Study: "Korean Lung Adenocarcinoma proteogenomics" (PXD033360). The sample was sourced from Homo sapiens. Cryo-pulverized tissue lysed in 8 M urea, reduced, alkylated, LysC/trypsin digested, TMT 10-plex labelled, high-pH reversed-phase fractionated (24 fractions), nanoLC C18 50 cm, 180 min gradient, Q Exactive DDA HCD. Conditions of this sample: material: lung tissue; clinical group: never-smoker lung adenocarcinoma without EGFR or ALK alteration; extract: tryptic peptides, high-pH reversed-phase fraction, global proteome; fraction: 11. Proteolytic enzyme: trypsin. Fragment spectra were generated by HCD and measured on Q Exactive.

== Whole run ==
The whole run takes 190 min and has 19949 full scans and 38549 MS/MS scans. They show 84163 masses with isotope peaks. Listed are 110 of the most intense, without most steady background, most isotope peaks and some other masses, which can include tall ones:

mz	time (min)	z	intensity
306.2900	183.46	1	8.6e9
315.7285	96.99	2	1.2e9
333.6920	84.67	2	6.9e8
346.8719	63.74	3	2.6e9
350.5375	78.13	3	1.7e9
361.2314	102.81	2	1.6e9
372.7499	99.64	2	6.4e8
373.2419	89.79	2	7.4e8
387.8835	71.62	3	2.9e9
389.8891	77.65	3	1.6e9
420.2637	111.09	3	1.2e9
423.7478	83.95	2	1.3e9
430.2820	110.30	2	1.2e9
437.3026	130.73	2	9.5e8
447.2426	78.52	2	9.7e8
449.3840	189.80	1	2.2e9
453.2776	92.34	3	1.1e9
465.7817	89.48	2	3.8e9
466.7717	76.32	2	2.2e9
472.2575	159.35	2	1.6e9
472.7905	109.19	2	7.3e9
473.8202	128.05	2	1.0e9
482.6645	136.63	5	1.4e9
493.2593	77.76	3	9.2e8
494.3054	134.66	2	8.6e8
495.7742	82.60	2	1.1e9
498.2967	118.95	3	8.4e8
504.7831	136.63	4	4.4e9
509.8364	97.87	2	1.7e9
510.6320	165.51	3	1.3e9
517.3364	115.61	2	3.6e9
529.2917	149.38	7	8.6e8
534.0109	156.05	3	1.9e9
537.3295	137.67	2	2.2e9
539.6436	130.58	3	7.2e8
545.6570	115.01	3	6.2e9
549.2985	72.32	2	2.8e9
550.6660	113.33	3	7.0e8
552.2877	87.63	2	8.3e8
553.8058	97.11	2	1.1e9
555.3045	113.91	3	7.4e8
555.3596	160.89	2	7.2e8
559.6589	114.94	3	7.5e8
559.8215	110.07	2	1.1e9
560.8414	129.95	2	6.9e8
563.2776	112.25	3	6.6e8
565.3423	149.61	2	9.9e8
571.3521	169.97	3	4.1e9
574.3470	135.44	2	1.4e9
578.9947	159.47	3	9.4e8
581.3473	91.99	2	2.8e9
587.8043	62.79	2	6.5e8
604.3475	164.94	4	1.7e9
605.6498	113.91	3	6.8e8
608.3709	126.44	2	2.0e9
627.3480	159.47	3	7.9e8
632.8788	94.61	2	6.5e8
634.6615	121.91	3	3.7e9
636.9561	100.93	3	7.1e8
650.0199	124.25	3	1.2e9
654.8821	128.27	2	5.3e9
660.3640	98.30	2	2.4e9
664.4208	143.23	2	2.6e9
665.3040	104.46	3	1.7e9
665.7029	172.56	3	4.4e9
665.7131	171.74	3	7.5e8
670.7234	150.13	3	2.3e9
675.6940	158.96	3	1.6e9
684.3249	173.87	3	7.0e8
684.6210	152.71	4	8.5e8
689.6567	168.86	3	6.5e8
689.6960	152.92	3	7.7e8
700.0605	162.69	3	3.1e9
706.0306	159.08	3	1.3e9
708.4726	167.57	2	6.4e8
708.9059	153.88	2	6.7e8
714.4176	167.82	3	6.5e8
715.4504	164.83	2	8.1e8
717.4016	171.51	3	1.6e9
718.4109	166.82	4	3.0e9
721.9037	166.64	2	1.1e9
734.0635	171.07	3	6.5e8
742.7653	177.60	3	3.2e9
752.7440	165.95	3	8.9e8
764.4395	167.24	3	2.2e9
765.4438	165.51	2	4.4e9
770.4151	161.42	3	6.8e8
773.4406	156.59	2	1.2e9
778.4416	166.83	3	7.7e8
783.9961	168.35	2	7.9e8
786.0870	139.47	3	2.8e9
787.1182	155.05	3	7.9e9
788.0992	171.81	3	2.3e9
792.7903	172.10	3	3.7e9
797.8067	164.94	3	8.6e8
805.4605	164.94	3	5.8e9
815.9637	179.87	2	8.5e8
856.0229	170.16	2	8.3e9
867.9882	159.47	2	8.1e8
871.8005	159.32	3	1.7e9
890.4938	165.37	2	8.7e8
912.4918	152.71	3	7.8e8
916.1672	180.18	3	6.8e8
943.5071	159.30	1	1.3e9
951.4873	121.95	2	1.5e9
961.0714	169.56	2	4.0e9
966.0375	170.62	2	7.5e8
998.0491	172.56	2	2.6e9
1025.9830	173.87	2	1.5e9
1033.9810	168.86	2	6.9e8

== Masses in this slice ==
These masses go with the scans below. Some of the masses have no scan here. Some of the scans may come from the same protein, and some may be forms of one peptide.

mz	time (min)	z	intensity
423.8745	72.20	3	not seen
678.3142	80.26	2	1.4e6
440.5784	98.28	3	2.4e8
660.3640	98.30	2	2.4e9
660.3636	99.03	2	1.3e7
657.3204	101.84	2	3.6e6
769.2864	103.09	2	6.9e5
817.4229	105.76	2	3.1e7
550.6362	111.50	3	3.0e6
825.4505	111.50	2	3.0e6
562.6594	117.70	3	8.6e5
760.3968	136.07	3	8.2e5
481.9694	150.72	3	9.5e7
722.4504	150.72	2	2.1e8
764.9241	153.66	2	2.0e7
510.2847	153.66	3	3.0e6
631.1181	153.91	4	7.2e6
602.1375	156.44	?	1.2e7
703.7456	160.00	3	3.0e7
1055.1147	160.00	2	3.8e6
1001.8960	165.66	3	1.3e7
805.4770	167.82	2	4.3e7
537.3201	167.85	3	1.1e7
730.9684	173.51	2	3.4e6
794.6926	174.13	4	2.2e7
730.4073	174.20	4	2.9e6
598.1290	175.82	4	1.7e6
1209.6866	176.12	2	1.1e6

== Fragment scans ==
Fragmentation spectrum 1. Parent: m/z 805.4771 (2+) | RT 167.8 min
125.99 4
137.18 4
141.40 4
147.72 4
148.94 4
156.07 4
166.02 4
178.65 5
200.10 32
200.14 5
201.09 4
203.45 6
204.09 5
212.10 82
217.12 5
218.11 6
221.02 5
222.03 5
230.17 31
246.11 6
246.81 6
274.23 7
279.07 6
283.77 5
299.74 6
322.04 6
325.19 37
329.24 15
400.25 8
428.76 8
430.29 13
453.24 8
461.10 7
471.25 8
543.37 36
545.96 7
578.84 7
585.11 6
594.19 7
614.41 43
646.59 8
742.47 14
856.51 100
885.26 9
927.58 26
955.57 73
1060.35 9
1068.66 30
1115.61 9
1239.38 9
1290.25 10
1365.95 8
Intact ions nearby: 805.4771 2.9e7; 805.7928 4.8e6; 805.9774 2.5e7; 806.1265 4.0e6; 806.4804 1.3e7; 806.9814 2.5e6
Top candidate: [TMT6plex]-VTIAQGGVLPNIQA - high, 99%
Annotated peaks: 856.51 b_7 | 212.10 internal PN | 955.57 b_8 | 614.41 b_4 | 325.19 internal LPN | 543.37 b_3 | 200.10 y_2-H2O | 230.17 whole tag | 1068.66 b_9 | 927.58 a_8 | 329.24 b_1 | 742.47 b_5 | 430.29 b_2 | 453.24 internal PNIQ | 218.11 y_2 | 201.09 y_2-NH3

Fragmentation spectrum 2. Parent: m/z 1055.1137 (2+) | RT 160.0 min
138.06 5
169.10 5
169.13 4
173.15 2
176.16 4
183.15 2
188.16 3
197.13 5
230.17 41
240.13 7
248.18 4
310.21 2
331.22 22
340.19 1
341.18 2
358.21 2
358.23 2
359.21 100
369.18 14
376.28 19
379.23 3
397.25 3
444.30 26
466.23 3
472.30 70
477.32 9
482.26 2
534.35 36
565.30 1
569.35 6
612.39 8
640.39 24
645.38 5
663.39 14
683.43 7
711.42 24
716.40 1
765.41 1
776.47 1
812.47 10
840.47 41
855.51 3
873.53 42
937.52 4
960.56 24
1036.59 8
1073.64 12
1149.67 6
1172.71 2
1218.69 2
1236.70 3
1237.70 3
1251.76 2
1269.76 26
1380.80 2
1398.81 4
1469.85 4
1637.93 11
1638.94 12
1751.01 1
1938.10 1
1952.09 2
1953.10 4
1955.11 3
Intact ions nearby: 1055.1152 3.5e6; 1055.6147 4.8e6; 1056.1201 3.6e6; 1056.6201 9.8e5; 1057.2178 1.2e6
Top candidate: [TMT6plex]-ELPAAEPVLSPLEGTK[TMT6plex] - high, 99%
Annotated peaks: 359.21 b_1 | 472.30 b_2 | 873.53 y_6 | 840.47 b_6 | 230.17 whole tag | 534.35 y_3 | 1269.76 y_10 | 444.30 a_2 | 711.42 b_5 | 960.56 y_7 | 640.39 b_4 | 331.22 a_1 | 376.28 y_1 | 663.39 y_4 | 369.18 internal PAAE | 1638.94 y_14 13C | 1073.64 y_8 | 1637.93 y_14 | 812.47 a_6 | 477.32 y_2 | 612.39 a_4 | 1036.59 b_8 | 240.13 internal PAA | 683.43 a_5 | 569.35 b_3 | 1149.67 b_9 | 169.10 internal PA | 197.13 internal PV | 645.38 y_4-H2O | 169.13 internal PV-CO | 937.52 b_7 | 1398.81 y_11 | 1469.85 y_12 | 1237.70 b_10 13C | 855.51 y_6-H2O | 466.23 internal PAAEP | 397.25 internal PVLS | 1236.70 b_10 | 1380.80 y_11-H2O | 1218.69 b_10-H2O | 1172.71 y_9 | 310.21 internal PVL | 1251.76 y_10-H2O | 776.47 y_5 | 565.30 internal PAAEPV | 340.19 internal PLE | 1751.01 y_15

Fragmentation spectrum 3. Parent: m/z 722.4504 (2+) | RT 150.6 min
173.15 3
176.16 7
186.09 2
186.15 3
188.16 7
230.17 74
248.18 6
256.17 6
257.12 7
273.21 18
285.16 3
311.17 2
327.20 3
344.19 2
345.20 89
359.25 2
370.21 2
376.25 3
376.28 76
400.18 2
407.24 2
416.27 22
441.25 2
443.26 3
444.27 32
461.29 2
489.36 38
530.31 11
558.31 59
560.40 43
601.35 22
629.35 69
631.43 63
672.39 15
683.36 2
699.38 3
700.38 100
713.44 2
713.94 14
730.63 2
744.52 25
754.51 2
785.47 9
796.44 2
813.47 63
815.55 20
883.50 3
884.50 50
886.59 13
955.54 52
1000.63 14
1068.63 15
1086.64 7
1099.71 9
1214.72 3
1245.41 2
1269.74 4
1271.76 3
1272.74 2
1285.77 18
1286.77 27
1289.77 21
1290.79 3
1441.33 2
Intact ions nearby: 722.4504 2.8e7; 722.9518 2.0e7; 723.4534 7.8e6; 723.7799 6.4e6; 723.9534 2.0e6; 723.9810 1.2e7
Top candidate: [TMT6plex]-DVNAAIAAIK[TMT6plex] - high, 99%
Annotated peaks: 700.38 b_5 | 345.20 b_1 | 376.28 y_1 | 230.17 whole tag | 629.35 b_4 | 631.43 y_4 | 813.47 b_6 | 558.31 b_3 | 955.54 b_8 | 884.50 b_7 | 560.40 y_3 | 489.36 y_2 | 444.27 b_2 | 744.52 y_5 | 601.35 a_4 | 416.27 a_2 | 815.55 y_6 | 672.39 a_5 | 1068.63 b_9 | 713.94 precursor-NH3++ | 1000.63 y_8 | 886.59 y_7 | 530.31 a_3 | 1099.71 y_9 | 785.47 a_6 | 257.12 internal NAA | 256.17 internal AAI | 285.16 internal VNA | 327.20 internal AAIA | 186.09 internal NA | 713.44 precursor-H2O++ | 683.36 b_5-NH3 | 370.21 internal NAAI | 796.44 b_6-NH3 | 359.25 y_1-NH3

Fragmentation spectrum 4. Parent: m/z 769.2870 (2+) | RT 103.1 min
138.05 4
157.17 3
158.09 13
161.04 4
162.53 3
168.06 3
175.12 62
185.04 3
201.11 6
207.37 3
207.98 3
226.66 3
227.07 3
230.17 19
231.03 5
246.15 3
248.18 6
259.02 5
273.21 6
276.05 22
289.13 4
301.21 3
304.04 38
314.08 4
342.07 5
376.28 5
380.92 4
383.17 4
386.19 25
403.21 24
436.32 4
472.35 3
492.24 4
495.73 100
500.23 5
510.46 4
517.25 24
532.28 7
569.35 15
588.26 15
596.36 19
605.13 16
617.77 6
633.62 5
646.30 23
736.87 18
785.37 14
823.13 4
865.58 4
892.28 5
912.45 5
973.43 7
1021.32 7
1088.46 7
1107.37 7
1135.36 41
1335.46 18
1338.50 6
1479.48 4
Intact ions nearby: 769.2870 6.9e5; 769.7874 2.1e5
Top candidate: no confident match

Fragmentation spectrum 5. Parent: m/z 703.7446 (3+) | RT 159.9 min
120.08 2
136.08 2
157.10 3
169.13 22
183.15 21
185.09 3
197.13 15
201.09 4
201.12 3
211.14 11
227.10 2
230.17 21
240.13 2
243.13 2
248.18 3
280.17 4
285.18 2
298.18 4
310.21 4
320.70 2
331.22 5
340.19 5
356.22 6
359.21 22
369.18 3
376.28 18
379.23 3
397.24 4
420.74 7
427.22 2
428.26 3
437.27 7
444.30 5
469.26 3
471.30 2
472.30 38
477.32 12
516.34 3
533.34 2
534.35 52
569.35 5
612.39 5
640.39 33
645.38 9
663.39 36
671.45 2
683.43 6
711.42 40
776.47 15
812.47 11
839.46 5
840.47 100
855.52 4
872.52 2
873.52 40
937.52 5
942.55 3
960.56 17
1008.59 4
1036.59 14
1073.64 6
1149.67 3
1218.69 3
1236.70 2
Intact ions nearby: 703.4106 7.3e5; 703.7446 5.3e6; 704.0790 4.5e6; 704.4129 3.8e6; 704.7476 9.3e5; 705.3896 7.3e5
The same neutral mass as scan 2, in a different charge state and at about the same time. Shared peaks include that scan's y_1, y_2, y_3, y_4, y_5, y_6, y_7 and y_8.
Top candidate: [TMT6plex]-ELPAAEPVLSPLEGTK[TMT6plex] - high, 99%
Annotated peaks: 840.47 b_6 | 534.35 y_3 | 873.52 y_6 | 711.42 b_5 | 472.30 b_2 | 663.39 y_4 | 640.39 b_4 | 169.13 internal PV-CO | 359.21 b_1 | 230.17 whole tag | 183.15 internal LP-CO | 376.28 y_1 | 960.56 y_7 | 776.47 y_5 | 197.13 internal PV | 1036.59 b_8 | 477.32 y_2 | 812.47 a_6 | 211.14 internal LP | 645.38 y_4-H2O | 437.27 y_6++ | 1073.64 y_8 | 683.43 a_5 | 444.30 a_2 | 340.19 internal PLE | 937.52 b_7 | 612.39 a_4 | 331.22 a_1 | 569.35 b_3 | 310.21 internal PVL | 201.09 internal AE | 298.18 internal LSP | 1008.59 a_8 | 280.17 internal LSP-H2O | 855.52 y_6-H2O | 397.24 internal PVLS | 369.18 internal PAAE | 201.12 internal LS | 1149.67 b_9 | 185.09 internal SP | 516.34 y_3-H2O | 1218.69 b_10-H2O | 157.10 internal SP-CO | 942.55 y_7-H2O | 428.26 y_6-H2O++ | 243.13 internal LE | 1236.70 b_10 | 427.22 internal SPLE | 240.13 internal PAA | 227.10 internal EP

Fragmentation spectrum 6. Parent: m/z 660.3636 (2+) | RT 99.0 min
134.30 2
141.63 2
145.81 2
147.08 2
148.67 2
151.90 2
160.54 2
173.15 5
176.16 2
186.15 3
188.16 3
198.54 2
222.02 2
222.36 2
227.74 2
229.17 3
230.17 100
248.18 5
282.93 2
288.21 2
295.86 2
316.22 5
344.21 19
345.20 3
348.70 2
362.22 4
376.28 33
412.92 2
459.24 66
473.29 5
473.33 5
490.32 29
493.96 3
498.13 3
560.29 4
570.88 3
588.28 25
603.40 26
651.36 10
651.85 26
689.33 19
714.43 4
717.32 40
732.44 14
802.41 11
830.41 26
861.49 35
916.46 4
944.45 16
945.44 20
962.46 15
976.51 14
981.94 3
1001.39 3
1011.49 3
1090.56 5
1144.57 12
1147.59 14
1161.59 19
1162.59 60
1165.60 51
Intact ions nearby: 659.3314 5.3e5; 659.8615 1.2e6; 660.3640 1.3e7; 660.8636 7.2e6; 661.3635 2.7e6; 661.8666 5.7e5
Top candidate: [TMT6plex]-NDEELNK[TMT6plex] - high, 99%
Annotated peaks: 230.17 whole tag | 459.24 b_2 | 717.32 b_4 | 861.49 y_5 | 376.28 y_1 | 490.32 y_2 | 651.85 precursor-NH3++ | 603.40 y_3 | 830.41 b_5 | 588.28 b_3 | 689.33 a_4 | 344.21 b_1 | 944.45 b_6 | 976.51 y_6 | 732.44 y_4 | 802.41 a_5 | 651.36 precursor-H2O++ | 316.22 a_1 | 473.29 y_2-NH3 | 560.29 a_3 | 714.43 y_4-H2O

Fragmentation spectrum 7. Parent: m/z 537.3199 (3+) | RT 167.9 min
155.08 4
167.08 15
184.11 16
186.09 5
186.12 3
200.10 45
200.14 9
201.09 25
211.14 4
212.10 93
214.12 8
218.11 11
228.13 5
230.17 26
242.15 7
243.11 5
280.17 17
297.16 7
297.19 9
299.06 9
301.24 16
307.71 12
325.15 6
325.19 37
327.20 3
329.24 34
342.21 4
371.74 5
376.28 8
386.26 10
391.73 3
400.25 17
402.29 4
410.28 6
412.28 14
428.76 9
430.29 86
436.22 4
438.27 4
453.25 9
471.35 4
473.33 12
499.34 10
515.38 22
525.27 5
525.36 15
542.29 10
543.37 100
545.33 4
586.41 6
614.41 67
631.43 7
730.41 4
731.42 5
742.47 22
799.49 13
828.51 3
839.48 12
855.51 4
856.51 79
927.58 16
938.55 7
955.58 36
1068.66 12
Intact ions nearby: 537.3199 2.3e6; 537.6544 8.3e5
The same neutral mass as scan 1, at another charge and at about the same time. The peaks in common include that scan's b_2, b_3, b_4, b_5, b_7, b_8, b_9 and y_2.
Top candidate: [TMT6plex]-VTIAQGGVLPNIQA - high, 99%
Annotated peaks: 543.37 b_3 | 212.10 internal PN | 430.29 b_2 | 856.51 b_7 | 614.41 b_4 | 200.10 y_2-H2O | 325.19 internal LPN | 955.58 b_8 | 329.24 b_1 | 230.17 whole tag | 201.09 y_2-NH3 | 515.38 a_3 | 742.47 b_5 | 184.11 internal PN-CO | 927.58 a_8 | 301.24 a_1 | 525.36 b_3-H2O | 412.28 b_2-H2O | 799.49 b_6 | 839.48 b_7-NH3 | 1068.66 b_9 | 218.11 y_2 | 542.29 y_5 | 453.25 internal PNIQ | 200.14 internal NI-CO | 214.12 internal GGV | 242.15 internal IQ | 938.55 b_8-NH3 | 586.41 a_4 | 186.09 internal QG | 228.13 internal NI | 243.11 internal QGG | 525.27 y_5-NH3 | 402.29 a_2 | 211.14 internal LP | 438.27 internal LPNI | 828.51 a_7 | 327.20 internal GGVL

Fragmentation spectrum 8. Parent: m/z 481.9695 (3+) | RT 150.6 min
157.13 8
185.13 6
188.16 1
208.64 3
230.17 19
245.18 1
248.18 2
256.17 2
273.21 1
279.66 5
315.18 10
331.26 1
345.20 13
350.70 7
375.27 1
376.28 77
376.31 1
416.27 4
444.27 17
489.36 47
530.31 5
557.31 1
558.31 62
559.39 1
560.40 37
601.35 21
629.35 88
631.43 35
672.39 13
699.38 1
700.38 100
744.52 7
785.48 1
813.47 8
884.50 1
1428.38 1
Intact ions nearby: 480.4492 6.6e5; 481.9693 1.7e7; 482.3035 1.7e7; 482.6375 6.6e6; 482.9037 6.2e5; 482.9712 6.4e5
Same neutral mass as scan 3, in a different charge state and at about the same time. Recurring here: scan 3's b_5, b_6, b_7, y_1, y_2, y_3, y_4 and y_5.
Top candidate: [TMT6plex]-DVNAAIAAIK[TMT6plex] - high, 99%
Annotated peaks: 700.38 b_5 | 629.35 b_4 | 376.28 y_1 | 558.31 b_3 | 489.36 y_2 | 560.40 y_3 | 631.43 y_4 | 601.35 a_4 | 230.17 whole tag | 444.27 b_2 | 345.20 b_1 | 672.39 a_5 | 813.47 b_6 | 157.13 internal AI-CO | 744.52 y_5 | 185.13 internal AI | 530.31 a_3 | 416.27 a_2 | 256.17 internal AAI | 884.50 b_7 | 245.18 y_2++ | 785.48 a_6

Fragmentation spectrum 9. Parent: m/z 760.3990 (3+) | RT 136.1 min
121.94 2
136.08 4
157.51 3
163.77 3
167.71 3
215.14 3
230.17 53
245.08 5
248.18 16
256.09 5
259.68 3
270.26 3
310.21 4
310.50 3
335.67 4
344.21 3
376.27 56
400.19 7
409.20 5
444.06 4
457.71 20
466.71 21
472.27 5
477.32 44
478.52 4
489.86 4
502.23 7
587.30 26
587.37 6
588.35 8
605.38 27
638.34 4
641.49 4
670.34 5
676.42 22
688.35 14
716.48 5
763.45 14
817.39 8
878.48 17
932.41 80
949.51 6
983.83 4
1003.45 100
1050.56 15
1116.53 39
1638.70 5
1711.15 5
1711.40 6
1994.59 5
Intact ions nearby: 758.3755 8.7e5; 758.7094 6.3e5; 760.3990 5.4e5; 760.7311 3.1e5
Top candidate: [TMT6plex]-NQDTEDALLTADSAQTK[TMT6plex] - high, 99%
Annotated peaks: 1003.45 b_7 | 932.41 b_6 | 376.27 y_1 | 230.17 whole tag | 477.32 y_2 | 1116.53 b_8 | 605.38 y_3 | 587.30 b_3 | 676.42 y_4 | 878.48 y_6 | 1050.56 y_8 | 688.35 b_4 | 763.45 y_5 | 817.39 b_5 | 588.35 y_3-NH3 | 587.37 y_3-H2O | 949.51 y_7 | 245.08 internal ED | 472.27 b_2 | 670.34 b_4-H2O | 344.21 b_1 | 215.14 internal LT

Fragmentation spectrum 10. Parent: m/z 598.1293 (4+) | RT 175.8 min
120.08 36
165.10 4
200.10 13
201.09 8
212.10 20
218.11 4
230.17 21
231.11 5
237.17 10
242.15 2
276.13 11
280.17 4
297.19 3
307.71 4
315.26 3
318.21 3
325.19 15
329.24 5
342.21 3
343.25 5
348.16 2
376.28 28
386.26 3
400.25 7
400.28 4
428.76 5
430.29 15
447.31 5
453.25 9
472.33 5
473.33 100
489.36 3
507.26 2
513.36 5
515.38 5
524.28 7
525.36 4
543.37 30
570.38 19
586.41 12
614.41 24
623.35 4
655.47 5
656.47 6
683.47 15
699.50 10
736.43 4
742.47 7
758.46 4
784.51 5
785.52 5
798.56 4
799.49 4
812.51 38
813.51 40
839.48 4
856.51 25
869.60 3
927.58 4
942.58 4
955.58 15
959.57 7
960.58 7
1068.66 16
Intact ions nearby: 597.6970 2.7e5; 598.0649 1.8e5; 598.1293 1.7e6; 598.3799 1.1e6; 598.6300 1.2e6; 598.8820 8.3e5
Against scan 1, this peptide measures about 779.55 Da heavier. The peaks in common include that scan's b_1, b_2, b_3, b_4, b_5, b_7, b_8 and b_9.
Top candidate: [TMT6plex]-VTIAQGGVLPNIQAVLLPK[TMT6plex] - high, 99%
Annotated peaks: 473.33 y_2 | 543.37 b_3 | 376.28 y_1 | 856.51 b_7 | 614.41 b_4 | 230.17 whole tag | 212.10 internal PN | 1068.66 b_9 | 325.19 internal LPN | 955.58 b_8 | 430.29 b_2 | 200.10 internal AQ | 586.41 y_3 | 699.50 y_4 | 237.17 y_2++ | 453.25 internal PNIQ | 742.47 b_5 | 524.28 internal PNIQA | 515.38 a_3 | 329.24 b_1 | 623.35 internal PNIQAV | 798.56 y_5 | 799.49 b_6 | 927.58 a_8 | 525.36 b_3-H2O | 839.48 b_7-NH3 | 869.60 y_6 | 242.15 internal IQ

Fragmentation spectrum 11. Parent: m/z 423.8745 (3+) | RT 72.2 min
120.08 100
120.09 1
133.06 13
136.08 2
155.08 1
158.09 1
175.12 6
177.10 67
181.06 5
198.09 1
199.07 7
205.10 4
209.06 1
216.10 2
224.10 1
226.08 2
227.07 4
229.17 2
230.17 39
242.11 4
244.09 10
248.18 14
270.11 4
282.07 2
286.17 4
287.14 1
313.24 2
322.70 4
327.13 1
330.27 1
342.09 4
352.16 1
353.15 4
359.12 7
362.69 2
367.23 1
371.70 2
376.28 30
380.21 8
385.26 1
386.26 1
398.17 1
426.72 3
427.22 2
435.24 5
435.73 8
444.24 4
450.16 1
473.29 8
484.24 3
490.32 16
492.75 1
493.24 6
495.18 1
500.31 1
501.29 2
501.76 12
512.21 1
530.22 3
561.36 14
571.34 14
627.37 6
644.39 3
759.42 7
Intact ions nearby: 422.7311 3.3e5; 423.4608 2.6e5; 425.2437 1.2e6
Top candidate: not identified

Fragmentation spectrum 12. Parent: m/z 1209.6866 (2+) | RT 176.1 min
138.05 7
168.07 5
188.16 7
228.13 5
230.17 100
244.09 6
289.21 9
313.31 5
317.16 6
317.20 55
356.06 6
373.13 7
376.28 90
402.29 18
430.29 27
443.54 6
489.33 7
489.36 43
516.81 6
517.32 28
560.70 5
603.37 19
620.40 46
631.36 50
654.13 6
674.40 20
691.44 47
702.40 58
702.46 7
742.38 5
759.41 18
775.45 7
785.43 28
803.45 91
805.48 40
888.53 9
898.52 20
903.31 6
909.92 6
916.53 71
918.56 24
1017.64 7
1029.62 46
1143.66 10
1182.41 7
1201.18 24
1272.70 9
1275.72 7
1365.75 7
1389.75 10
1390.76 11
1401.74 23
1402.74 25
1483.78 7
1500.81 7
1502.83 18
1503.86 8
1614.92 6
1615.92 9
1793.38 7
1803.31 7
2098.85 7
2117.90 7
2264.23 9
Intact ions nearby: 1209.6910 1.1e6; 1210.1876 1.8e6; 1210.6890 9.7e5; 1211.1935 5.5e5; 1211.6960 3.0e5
Top candidate: [TMT6plex]-SLSNATIINEEVLNAMLK[TMT6plex] - high, 99%
Annotated peaks: 230.17 whole tag | 803.45 b_6 | 376.28 y_1 | 916.53 b_7 | 702.40 b_5 | 317.20 b_1 | 631.36 b_4 | 691.44 y_4 | 620.40 y_3 | 1029.62 b_8 | 489.36 y_2 | 805.48 y_5 | 785.43 b_6-H2O | 517.32 b_3 | 430.29 b_2 | 1402.74 b_11 13C | 1201.18 precursor-NH3++ | 918.56 y_6 | 1401.74 b_11 | 898.52 b_7-H2O | 674.40 y_4-NH3 | 603.37 y_3-NH3 | 1502.83 y_11 | 402.29 a_2 | 1390.76 y_10 13C | 1143.66 b_9 | 1389.75 y_10 | 888.53 a_7 | 1272.70 b_10 | 289.21 a_1 | 1615.92 y_12 | 1017.64 y_7 | 1500.81 b_12 | 489.33 a_3 | 775.45 a_6 | 1275.72 y_9 | 373.13 internal NEE | 1483.78 b_12-NH3 | 244.09 internal NE | 228.13 internal IN

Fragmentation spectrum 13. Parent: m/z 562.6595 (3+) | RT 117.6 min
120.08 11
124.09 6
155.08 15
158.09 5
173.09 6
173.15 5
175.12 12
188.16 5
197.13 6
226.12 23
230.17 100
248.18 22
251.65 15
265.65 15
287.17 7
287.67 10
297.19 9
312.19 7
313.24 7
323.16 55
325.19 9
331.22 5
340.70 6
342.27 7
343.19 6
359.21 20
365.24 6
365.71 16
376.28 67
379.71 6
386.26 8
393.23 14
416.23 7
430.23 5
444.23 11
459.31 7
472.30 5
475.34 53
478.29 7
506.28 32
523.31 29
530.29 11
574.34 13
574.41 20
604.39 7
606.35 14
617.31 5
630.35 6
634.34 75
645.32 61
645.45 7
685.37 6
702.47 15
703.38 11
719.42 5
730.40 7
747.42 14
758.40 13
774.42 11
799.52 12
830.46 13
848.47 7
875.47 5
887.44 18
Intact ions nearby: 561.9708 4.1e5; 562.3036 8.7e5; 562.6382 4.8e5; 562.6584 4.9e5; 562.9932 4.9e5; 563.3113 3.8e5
Top candidate: [TMT6plex]-YHDIEPGAVVK[TMT6plex] - high, 99%
Annotated peaks: 230.17 whole tag | 376.28 y_1 | 645.32 b_3 | 323.16 b_3++ | 475.34 y_2 | 226.12 internal PGA | 574.41 y_3 | 887.44 b_5 | 702.47 y_5 | 265.65 b_2++ | 393.23 b_1 | 758.40 b_4 | 799.52 y_6 | 530.29 b_2 | 444.23 b_5++ | 325.19 internal PGAV | 645.45 y_4 | 379.71 b_4++ | 365.24 a_1

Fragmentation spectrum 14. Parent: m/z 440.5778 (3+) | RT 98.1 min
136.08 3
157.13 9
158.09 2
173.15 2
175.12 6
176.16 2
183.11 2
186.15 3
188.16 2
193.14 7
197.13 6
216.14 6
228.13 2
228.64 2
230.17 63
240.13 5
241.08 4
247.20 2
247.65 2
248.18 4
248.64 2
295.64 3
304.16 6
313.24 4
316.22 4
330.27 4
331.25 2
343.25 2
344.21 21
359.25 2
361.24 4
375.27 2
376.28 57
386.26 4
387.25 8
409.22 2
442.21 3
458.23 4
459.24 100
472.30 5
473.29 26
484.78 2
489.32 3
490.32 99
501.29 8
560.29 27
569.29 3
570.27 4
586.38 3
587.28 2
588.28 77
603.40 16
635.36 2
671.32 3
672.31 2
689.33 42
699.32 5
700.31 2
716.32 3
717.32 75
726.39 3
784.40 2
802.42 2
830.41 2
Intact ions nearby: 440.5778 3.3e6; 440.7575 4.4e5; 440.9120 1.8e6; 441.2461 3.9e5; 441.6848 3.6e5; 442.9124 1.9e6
The same neutral mass as scan 6, in a different charge state. The peaks in common include that scan's b_1, b_2, b_3, b_4, b_5, y_1, y_2 and y_3.
Top candidate: [TMT6plex]-NDEELNK[TMT6plex] - high, 99%
Annotated peaks: 459.24 b_2 | 490.32 y_2 | 588.28 b_3 | 717.32 b_4 | 230.17 whole tag | 376.28 y_1 | 689.33 a_4 | 560.29 a_3 | 473.29 y_2-NH3 | 344.21 b_1 | 603.40 y_3 | 699.32 b_4-H2O | 570.27 b_3-H2O | 316.22 a_1 | 442.21 b_2-NH3 | 586.38 y_3-NH3 | 830.41 b_5 | 359.25 y_1-NH3 | 228.13 internal LN | 802.42 a_5

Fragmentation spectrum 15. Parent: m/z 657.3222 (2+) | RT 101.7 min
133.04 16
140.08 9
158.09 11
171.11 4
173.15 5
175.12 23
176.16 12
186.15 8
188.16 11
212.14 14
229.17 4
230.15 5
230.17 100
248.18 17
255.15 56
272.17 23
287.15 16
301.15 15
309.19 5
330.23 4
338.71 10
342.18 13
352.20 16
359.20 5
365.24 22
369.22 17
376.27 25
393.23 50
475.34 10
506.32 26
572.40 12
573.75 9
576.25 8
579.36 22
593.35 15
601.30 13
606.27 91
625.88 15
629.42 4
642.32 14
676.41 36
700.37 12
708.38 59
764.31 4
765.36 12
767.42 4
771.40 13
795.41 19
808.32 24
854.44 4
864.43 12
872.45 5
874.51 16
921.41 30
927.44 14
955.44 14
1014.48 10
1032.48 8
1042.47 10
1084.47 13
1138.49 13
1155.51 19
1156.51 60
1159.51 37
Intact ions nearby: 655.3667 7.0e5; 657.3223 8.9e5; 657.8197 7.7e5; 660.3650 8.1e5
Top candidate: [TMT6plex]-YLSDSC[Carbamidomethyl]SPR - high, 99%
Annotated peaks: 230.17 whole tag | 606.27 y_5 | 708.38 b_4 | 255.15 y_2-NH3 | 393.23 b_1 | 921.41 y_8 | 506.32 b_2 | 808.32 y_7 | 175.12 y_1 | 272.17 y_2 | 365.24 a_1 | 795.41 b_5 | 133.04 immonium C(cam) | 593.35 b_3 | 927.44 a_6 | 955.44 b_6 | 342.18 y_3-NH3 | 158.09 y_1-NH3 | 1042.47 b_7 | 1014.48 a_7 | 359.20 y_3 | 767.42 a_5

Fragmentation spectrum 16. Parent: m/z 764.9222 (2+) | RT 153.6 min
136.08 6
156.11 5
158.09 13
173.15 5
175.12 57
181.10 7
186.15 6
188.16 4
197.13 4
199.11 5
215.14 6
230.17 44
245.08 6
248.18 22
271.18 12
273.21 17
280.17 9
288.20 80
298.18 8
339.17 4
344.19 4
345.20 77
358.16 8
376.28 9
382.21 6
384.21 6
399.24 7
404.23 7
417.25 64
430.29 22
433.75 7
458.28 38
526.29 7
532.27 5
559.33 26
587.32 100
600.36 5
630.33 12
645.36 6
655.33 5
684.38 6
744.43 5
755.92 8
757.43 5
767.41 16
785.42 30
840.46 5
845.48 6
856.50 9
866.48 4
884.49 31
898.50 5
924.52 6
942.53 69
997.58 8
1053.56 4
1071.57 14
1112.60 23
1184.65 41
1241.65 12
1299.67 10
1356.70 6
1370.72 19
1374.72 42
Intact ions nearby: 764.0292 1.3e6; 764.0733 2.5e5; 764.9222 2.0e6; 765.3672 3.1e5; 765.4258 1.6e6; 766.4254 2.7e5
Top candidate: [TMT6plex]-DLEPTVIDEIR - high, 99%
Annotated peaks: 587.32 b_3 | 288.20 y_2 | 345.20 b_1 | 942.53 y_8 | 417.25 y_3 | 175.12 y_1 | 230.17 whole tag | 1184.65 y_10 | 458.28 b_2 | 884.49 b_6 | 785.42 b_5 | 559.33 a_3 | 1112.60 b_8 | 430.29 a_2 | 767.41 b_5-H2O | 1071.57 y_9 | 158.09 y_1-NH3 | 1241.65 b_9 | 271.18 y_2-NH3 | 280.17 internal PTV-H2O | 856.50 a_6 | 755.92 precursor-H2O++ | 358.16 internal IDE | 298.18 internal PTV | 997.58 b_7 | 181.10 internal PT-H2O | 526.29 internal PTVID | 399.24 y_3-H2O | 924.52 y_8-H2O | 684.38 b_4 | 645.36 y_5 | 245.08 internal DE | 845.48 y_7 | 744.43 y_6 | 757.43 a_5 | 532.27 y_4 | 199.11 internal PT | 655.33 internal PTVIDE | 866.48 b_6-H2O | 1053.56 y_9-H2O

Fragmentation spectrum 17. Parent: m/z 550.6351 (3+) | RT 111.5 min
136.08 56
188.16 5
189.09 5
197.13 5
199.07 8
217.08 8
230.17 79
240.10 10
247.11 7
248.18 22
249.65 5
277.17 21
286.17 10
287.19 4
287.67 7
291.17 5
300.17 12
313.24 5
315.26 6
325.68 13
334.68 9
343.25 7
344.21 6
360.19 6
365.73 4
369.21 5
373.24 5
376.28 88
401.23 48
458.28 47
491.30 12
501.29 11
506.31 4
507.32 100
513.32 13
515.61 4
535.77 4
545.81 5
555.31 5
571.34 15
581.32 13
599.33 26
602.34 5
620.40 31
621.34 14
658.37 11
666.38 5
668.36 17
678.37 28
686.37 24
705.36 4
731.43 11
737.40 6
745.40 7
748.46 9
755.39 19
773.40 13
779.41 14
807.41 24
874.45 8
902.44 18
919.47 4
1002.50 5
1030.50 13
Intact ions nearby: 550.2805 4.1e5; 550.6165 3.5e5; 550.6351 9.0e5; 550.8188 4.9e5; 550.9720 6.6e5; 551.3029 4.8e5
Top candidate: [TMT6plex]-GGGPTSSEQIMK[TMT6plex] - high, 99%
Annotated peaks: 507.32 y_2 | 376.28 y_1 | 230.17 whole tag | 401.23 b_3 | 620.40 y_3 | 599.33 b_5 | 686.37 b_6 | 755.39 b_7-H2O | 902.44 b_8 | 668.36 b_6-H2O | 571.34 a_5 | 1030.50 b_9 | 773.40 b_7 | 581.32 b_5-H2O | 731.43 y_4-NH3 | 658.37 a_6 | 748.46 y_4 | 874.45 a_8 | 217.08 internal SE | 199.07 internal SE-H2O | 745.40 a_7 | 344.21 b_2 | 189.09 internal TS | 1002.50 a_9 | 373.24 a_3 | 287.19 b_1

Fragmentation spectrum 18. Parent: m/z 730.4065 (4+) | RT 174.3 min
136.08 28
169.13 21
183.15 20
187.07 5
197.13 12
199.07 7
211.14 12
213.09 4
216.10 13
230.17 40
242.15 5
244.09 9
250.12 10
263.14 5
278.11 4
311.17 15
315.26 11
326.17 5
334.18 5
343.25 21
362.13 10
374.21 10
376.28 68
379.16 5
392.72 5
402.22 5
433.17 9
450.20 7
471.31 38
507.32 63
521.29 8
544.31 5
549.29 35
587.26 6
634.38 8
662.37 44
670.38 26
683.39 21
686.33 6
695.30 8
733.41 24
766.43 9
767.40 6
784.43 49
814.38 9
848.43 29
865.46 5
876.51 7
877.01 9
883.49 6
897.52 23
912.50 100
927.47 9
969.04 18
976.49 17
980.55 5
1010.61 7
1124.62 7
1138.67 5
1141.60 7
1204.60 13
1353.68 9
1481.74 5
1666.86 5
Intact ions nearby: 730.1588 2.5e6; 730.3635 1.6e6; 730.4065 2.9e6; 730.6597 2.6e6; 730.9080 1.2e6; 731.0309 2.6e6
Top candidate: [TMT6plex]-IQPDTIIQVWREDIPVNYMK[TMT6plex] at M+2 - high, 99%
Annotated peaks: 912.50 b_13++ | 376.28 y_1 | 507.32 y_2 | 230.17 whole tag | 471.31 b_2 | 136.08 immonium Y | 670.38 y_3 | 897.52 b_6 | 343.25 b_1 | 169.13 internal PV-CO | 683.39 b_4 | 183.15 internal IP-CO | 969.04 b_14++ | 311.17 internal PVN | 197.13 internal PV | 211.14 internal IP | 315.26 a_1 | 250.12 internal NY-CO | 766.43 b_5-H2O | 1010.61 b_7 | 883.49 y_5 | 587.26 internal WRED | 767.40 y_4-NH3 | 242.15 internal IQ | 1138.67 b_8 | 980.55 y_6 | 326.17 internal DIP | 278.11 internal NY | 213.09 internal PD

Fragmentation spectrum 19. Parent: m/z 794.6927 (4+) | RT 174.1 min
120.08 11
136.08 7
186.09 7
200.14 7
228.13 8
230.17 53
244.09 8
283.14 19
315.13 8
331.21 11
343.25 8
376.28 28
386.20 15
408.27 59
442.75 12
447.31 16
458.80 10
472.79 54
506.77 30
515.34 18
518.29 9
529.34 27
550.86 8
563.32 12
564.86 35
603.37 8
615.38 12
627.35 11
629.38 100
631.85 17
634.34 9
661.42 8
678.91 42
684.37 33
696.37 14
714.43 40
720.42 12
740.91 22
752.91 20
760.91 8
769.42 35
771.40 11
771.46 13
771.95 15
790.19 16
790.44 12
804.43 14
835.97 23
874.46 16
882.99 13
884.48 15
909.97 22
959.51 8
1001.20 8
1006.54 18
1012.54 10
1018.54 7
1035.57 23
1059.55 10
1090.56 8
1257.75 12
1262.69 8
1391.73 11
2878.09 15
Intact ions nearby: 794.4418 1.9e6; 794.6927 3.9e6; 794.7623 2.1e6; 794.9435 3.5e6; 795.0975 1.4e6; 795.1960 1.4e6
Top candidate: [TMT6plex]-LK[TMT6plex]DEIAEVANEIENLGSTEERK[TMT6plex] at M+1 - high, 99%
Annotated peaks: 629.38 b_7++ | 408.27 b_3++ | 472.79 b_4++ | 230.17 whole tag | 678.91 b_8++ | 714.43 b_9++ | 564.86 b_6++ | 376.28 y_1 | 529.34 b_5++ | 835.97 b_11++ | 1035.57 y_7 | 909.97 y_14++ | 752.91 y_11++ | 631.85 y_9++ | 874.46 y_13++ | 790.19 precursor-NH3++++ | 696.37 y_10++ | 1257.75 b_7 | 790.44 precursor-NH3++++ 13C | 331.21 y_3++ | 1391.73 y_10 | 1059.55 y_17++ | 518.29 y_7++ | 661.42 y_3 | 315.13 internal ANE | 228.13 internal NL | 1262.69 y_9 | 244.09 internal NE | 959.51 y_15++ | 343.25 b_1 | 200.14 internal NL-CO | 1018.54 y_7-NH3 | 186.09 internal AN

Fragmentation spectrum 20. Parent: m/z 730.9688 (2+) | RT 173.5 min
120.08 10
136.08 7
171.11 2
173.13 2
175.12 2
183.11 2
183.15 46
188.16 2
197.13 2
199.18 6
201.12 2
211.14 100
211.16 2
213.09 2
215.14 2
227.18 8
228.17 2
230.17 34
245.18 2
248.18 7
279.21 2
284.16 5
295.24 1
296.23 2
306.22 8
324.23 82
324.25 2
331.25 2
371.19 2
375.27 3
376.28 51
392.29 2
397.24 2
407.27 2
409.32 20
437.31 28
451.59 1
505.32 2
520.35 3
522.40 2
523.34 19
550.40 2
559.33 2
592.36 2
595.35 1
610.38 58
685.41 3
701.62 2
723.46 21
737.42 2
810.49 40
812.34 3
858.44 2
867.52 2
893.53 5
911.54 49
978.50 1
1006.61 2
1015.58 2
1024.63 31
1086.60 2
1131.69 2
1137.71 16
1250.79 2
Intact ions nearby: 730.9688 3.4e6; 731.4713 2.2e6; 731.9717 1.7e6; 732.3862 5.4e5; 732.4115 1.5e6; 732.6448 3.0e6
Top candidate: IPLLLTSLSFK[TMT6plex] - high, 99%
Annotated peaks: 211.14 b_2 | 324.23 b_3 | 610.38 y_3 | 376.28 y_1 | 911.54 y_6 | 183.15 a_2 | 810.49 y_5 | 230.17 whole tag | 1024.63 y_7 | 437.31 b_4 | 723.46 y_4 | 409.32 a_4 | 523.34 y_2 | 1137.71 y_8 | 120.08 immonium F | 306.22 b_3-H2O | 227.18 internal LL | 199.18 internal LL-CO | 893.53 y_6-H2O | 201.12 internal SL | 522.40 a_5 | 550.40 b_5 | 1250.79 y_9 | 215.14 internal LT | 296.23 a_3 | 1006.61 y_7-H2O | 197.13 internal LT-H2O | 183.11 internal SL-H2O | 592.36 y_3-H2O | 173.13 internal SL-CO

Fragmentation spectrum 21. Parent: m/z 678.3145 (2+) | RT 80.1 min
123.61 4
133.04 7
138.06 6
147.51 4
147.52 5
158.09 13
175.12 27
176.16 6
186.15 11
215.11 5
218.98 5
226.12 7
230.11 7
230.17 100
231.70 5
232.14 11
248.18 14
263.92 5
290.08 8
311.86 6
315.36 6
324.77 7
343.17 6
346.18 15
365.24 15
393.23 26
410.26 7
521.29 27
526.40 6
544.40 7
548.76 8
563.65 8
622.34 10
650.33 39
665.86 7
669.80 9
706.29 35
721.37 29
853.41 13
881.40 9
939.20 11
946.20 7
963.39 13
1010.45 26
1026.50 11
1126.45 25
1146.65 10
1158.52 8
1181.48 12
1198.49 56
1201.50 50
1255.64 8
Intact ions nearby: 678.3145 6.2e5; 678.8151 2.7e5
Top candidate: [TMT6plex]-YQEAC[Carbamidomethyl]ENGR - high, 99%
Annotated peaks: 230.17 whole tag | 650.33 b_3 | 706.29 y_6 | 721.37 b_4 | 521.29 b_2 | 175.12 y_1 | 393.23 b_1 | 1010.45 b_6 | 365.24 a_1 | 346.18 y_3 | 853.41 a_5 | 963.39 y_8 | 158.09 y_1-NH3 | 232.14 y_2 | 622.34 a_3 | 669.80 precursor-NH3++ | 881.40 b_5 | 133.04 immonium C(cam) | 215.11 y_2-NH3

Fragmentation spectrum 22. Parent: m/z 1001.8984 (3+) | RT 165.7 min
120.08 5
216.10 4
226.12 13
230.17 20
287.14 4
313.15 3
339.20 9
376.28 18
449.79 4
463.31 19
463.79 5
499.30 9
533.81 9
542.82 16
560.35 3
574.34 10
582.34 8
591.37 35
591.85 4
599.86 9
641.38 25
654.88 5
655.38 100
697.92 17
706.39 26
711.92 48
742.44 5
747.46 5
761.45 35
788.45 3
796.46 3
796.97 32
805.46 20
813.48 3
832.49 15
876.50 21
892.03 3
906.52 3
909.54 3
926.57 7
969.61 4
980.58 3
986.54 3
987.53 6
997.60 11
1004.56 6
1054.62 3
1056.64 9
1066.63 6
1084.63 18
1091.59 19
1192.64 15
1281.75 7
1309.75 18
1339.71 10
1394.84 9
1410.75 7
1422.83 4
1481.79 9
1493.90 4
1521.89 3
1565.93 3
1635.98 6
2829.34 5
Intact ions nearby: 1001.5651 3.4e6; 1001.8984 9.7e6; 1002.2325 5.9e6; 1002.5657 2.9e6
Top candidate: [TMT6plex]-NRLEALASPQIVAAFTSQAVDQSK[TMT6plex] at M+1 - high, 99%
Annotated peaks: 655.38 b_10++ | 711.92 b_11++ | 761.45 b_12++ | 591.37 y_3 | 796.97 b_13++ | 706.39 y_4 | 876.50 y_6 | 805.46 y_5 | 230.17 whole tag | 463.31 y_2 | 1091.59 y_8 | 1084.63 b_8 | 376.28 y_1 | 1309.75 b_10 | 542.82 b_8++ | 1192.64 y_9 | 832.49 b_14++ | 226.12 internal PQ | 997.60 b_7 | 574.34 y_3-NH3 | 1339.71 y_10 | 1481.79 y_12 | 1394.84 a_11 | 1056.64 a_8 | 533.81 b_8-H2O++ | 339.20 internal PQI | 499.30 b_7++ | 582.34 b_9-H2O++ | 926.57 b_6 | 1281.75 a_10 | 1410.75 y_11 | 1066.63 b_8-H2O | 1004.56 y_7 | 987.53 y_7-NH3 | 120.08 immonium F | 463.79 b_6++ | 742.44 b_4 | 969.61 a_7 | 1493.90 a_12 | 216.10 internal SQ | 287.14 internal SQA | 1422.83 b_11 | 313.15 internal SPQ | 796.46 b_5-NH3 | 1521.89 b_12 | 909.54 b_6-NH3 | 813.48 b_5 | 980.58 b_7-NH3 | 788.45 b_13-NH3++ | 986.54 y_7-H2O

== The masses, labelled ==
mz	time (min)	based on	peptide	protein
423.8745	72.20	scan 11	unknown	-
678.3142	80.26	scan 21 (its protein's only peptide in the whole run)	[TMT6plex]-YQEAC[Carbamidomethyl]ENGR	ERCC2 (rests on one peptide)
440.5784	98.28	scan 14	[TMT6plex]-NDEELNK[TMT6plex]	H2AX (or a close relative)
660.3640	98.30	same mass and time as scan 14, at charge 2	[TMT6plex]-NDEELNK[TMT6plex]	H2AX (or a close relative)
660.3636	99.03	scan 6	[TMT6plex]-NDEELNK[TMT6plex]	H2AX (or a close relative)
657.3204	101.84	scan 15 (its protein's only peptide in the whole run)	[TMT6plex]-YLSDSC[Carbamidomethyl]SPR	COG7 (rests on one peptide)
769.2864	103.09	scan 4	unknown	-
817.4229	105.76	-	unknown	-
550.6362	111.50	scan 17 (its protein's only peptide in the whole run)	[TMT6plex]-GGGPTSSEQIMK[TMT6plex]	BAX (rests on one peptide)
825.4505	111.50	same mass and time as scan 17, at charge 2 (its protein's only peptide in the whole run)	[TMT6plex]-GGGPTSSEQIMK[TMT6plex]	BAX (rests on one peptide)
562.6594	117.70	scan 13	[TMT6plex]-YHDIEPGAVVK[TMT6plex]	PDCD11
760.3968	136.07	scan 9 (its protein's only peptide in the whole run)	[TMT6plex]-NQDTEDALLTADSAQTK[TMT6plex]	ZNF217 (rests on one peptide)
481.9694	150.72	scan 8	[TMT6plex]-DVNAAIAAIK[TMT6plex]	TUBA4A
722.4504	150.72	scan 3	[TMT6plex]-DVNAAIAAIK[TMT6plex]	TUBA4A
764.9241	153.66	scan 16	[TMT6plex]-DLEPTVIDEIR	TUBA4A
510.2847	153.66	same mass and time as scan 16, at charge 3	[TMT6plex]-DLEPTVIDEIR	TUBA4A
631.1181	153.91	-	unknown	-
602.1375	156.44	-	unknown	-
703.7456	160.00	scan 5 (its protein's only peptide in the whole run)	[TMT6plex]-ELPAAEPVLSPLEGTK[TMT6plex]	POLDIP3 (rests on one peptide)
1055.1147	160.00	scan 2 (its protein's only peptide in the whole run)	[TMT6plex]-ELPAAEPVLSPLEGTK[TMT6plex]	POLDIP3 (rests on one peptide)
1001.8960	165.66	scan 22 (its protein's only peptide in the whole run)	[TMT6plex]-NRLEALASPQIVAAFTSQAVDQSK[TMT6plex] at M+1	COG7 (rests on one peptide)
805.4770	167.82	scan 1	[TMT6plex]-VTIAQGGVLPNIQA	H2AX (or a close relative)
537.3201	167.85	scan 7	[TMT6plex]-VTIAQGGVLPNIQA	H2AX (or a close relative)
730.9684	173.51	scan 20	IPLLLTSLSFK[TMT6plex]	PDCD11
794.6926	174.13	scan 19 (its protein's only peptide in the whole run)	[TMT6plex]-LK[TMT6plex]DEIAEVANEIENLGSTEERK[TMT6plex] at M+1	CYTH1 (rests on one peptide)
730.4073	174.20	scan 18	[TMT6plex]-IQPDTIIQVWREDIPVNYMK[TMT6plex] at M+2	HEXA
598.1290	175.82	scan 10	[TMT6plex]-VTIAQGGVLPNIQAVLLPK[TMT6plex]	H2AX (or a close relative)
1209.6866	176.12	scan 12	[TMT6plex]-SLSNATIINEEVLNAMLK[TMT6plex]	SRP54

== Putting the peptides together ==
- Scans 1, 6, 7, 10 and 14: 3 peptides of Histone H2AX (H2AX, P16104). These scans cover residues 90-96 and 101-119 of its 143 residues. Each could also come from a close relative.
- Scans 3, 8 and 16: 2 peptides of Tubulin alpha-4A chain (TUBA4A, P68366). These scans cover residues 69-79 and 327-336 of its 448 residues.
- Scans 13 and 20: 2 peptides of Protein RRP5 homolog (PDCD11, Q14690). These scans cover residues 447-457 and 1178-1188 of its 1871 residues.
- Scans 15 and 22: 2 peptides of Conserved oligomeric Golgi complex subunit 7 (COG7, P83436). These scans cover residues 182-205 and 500-508 of its 770 residues.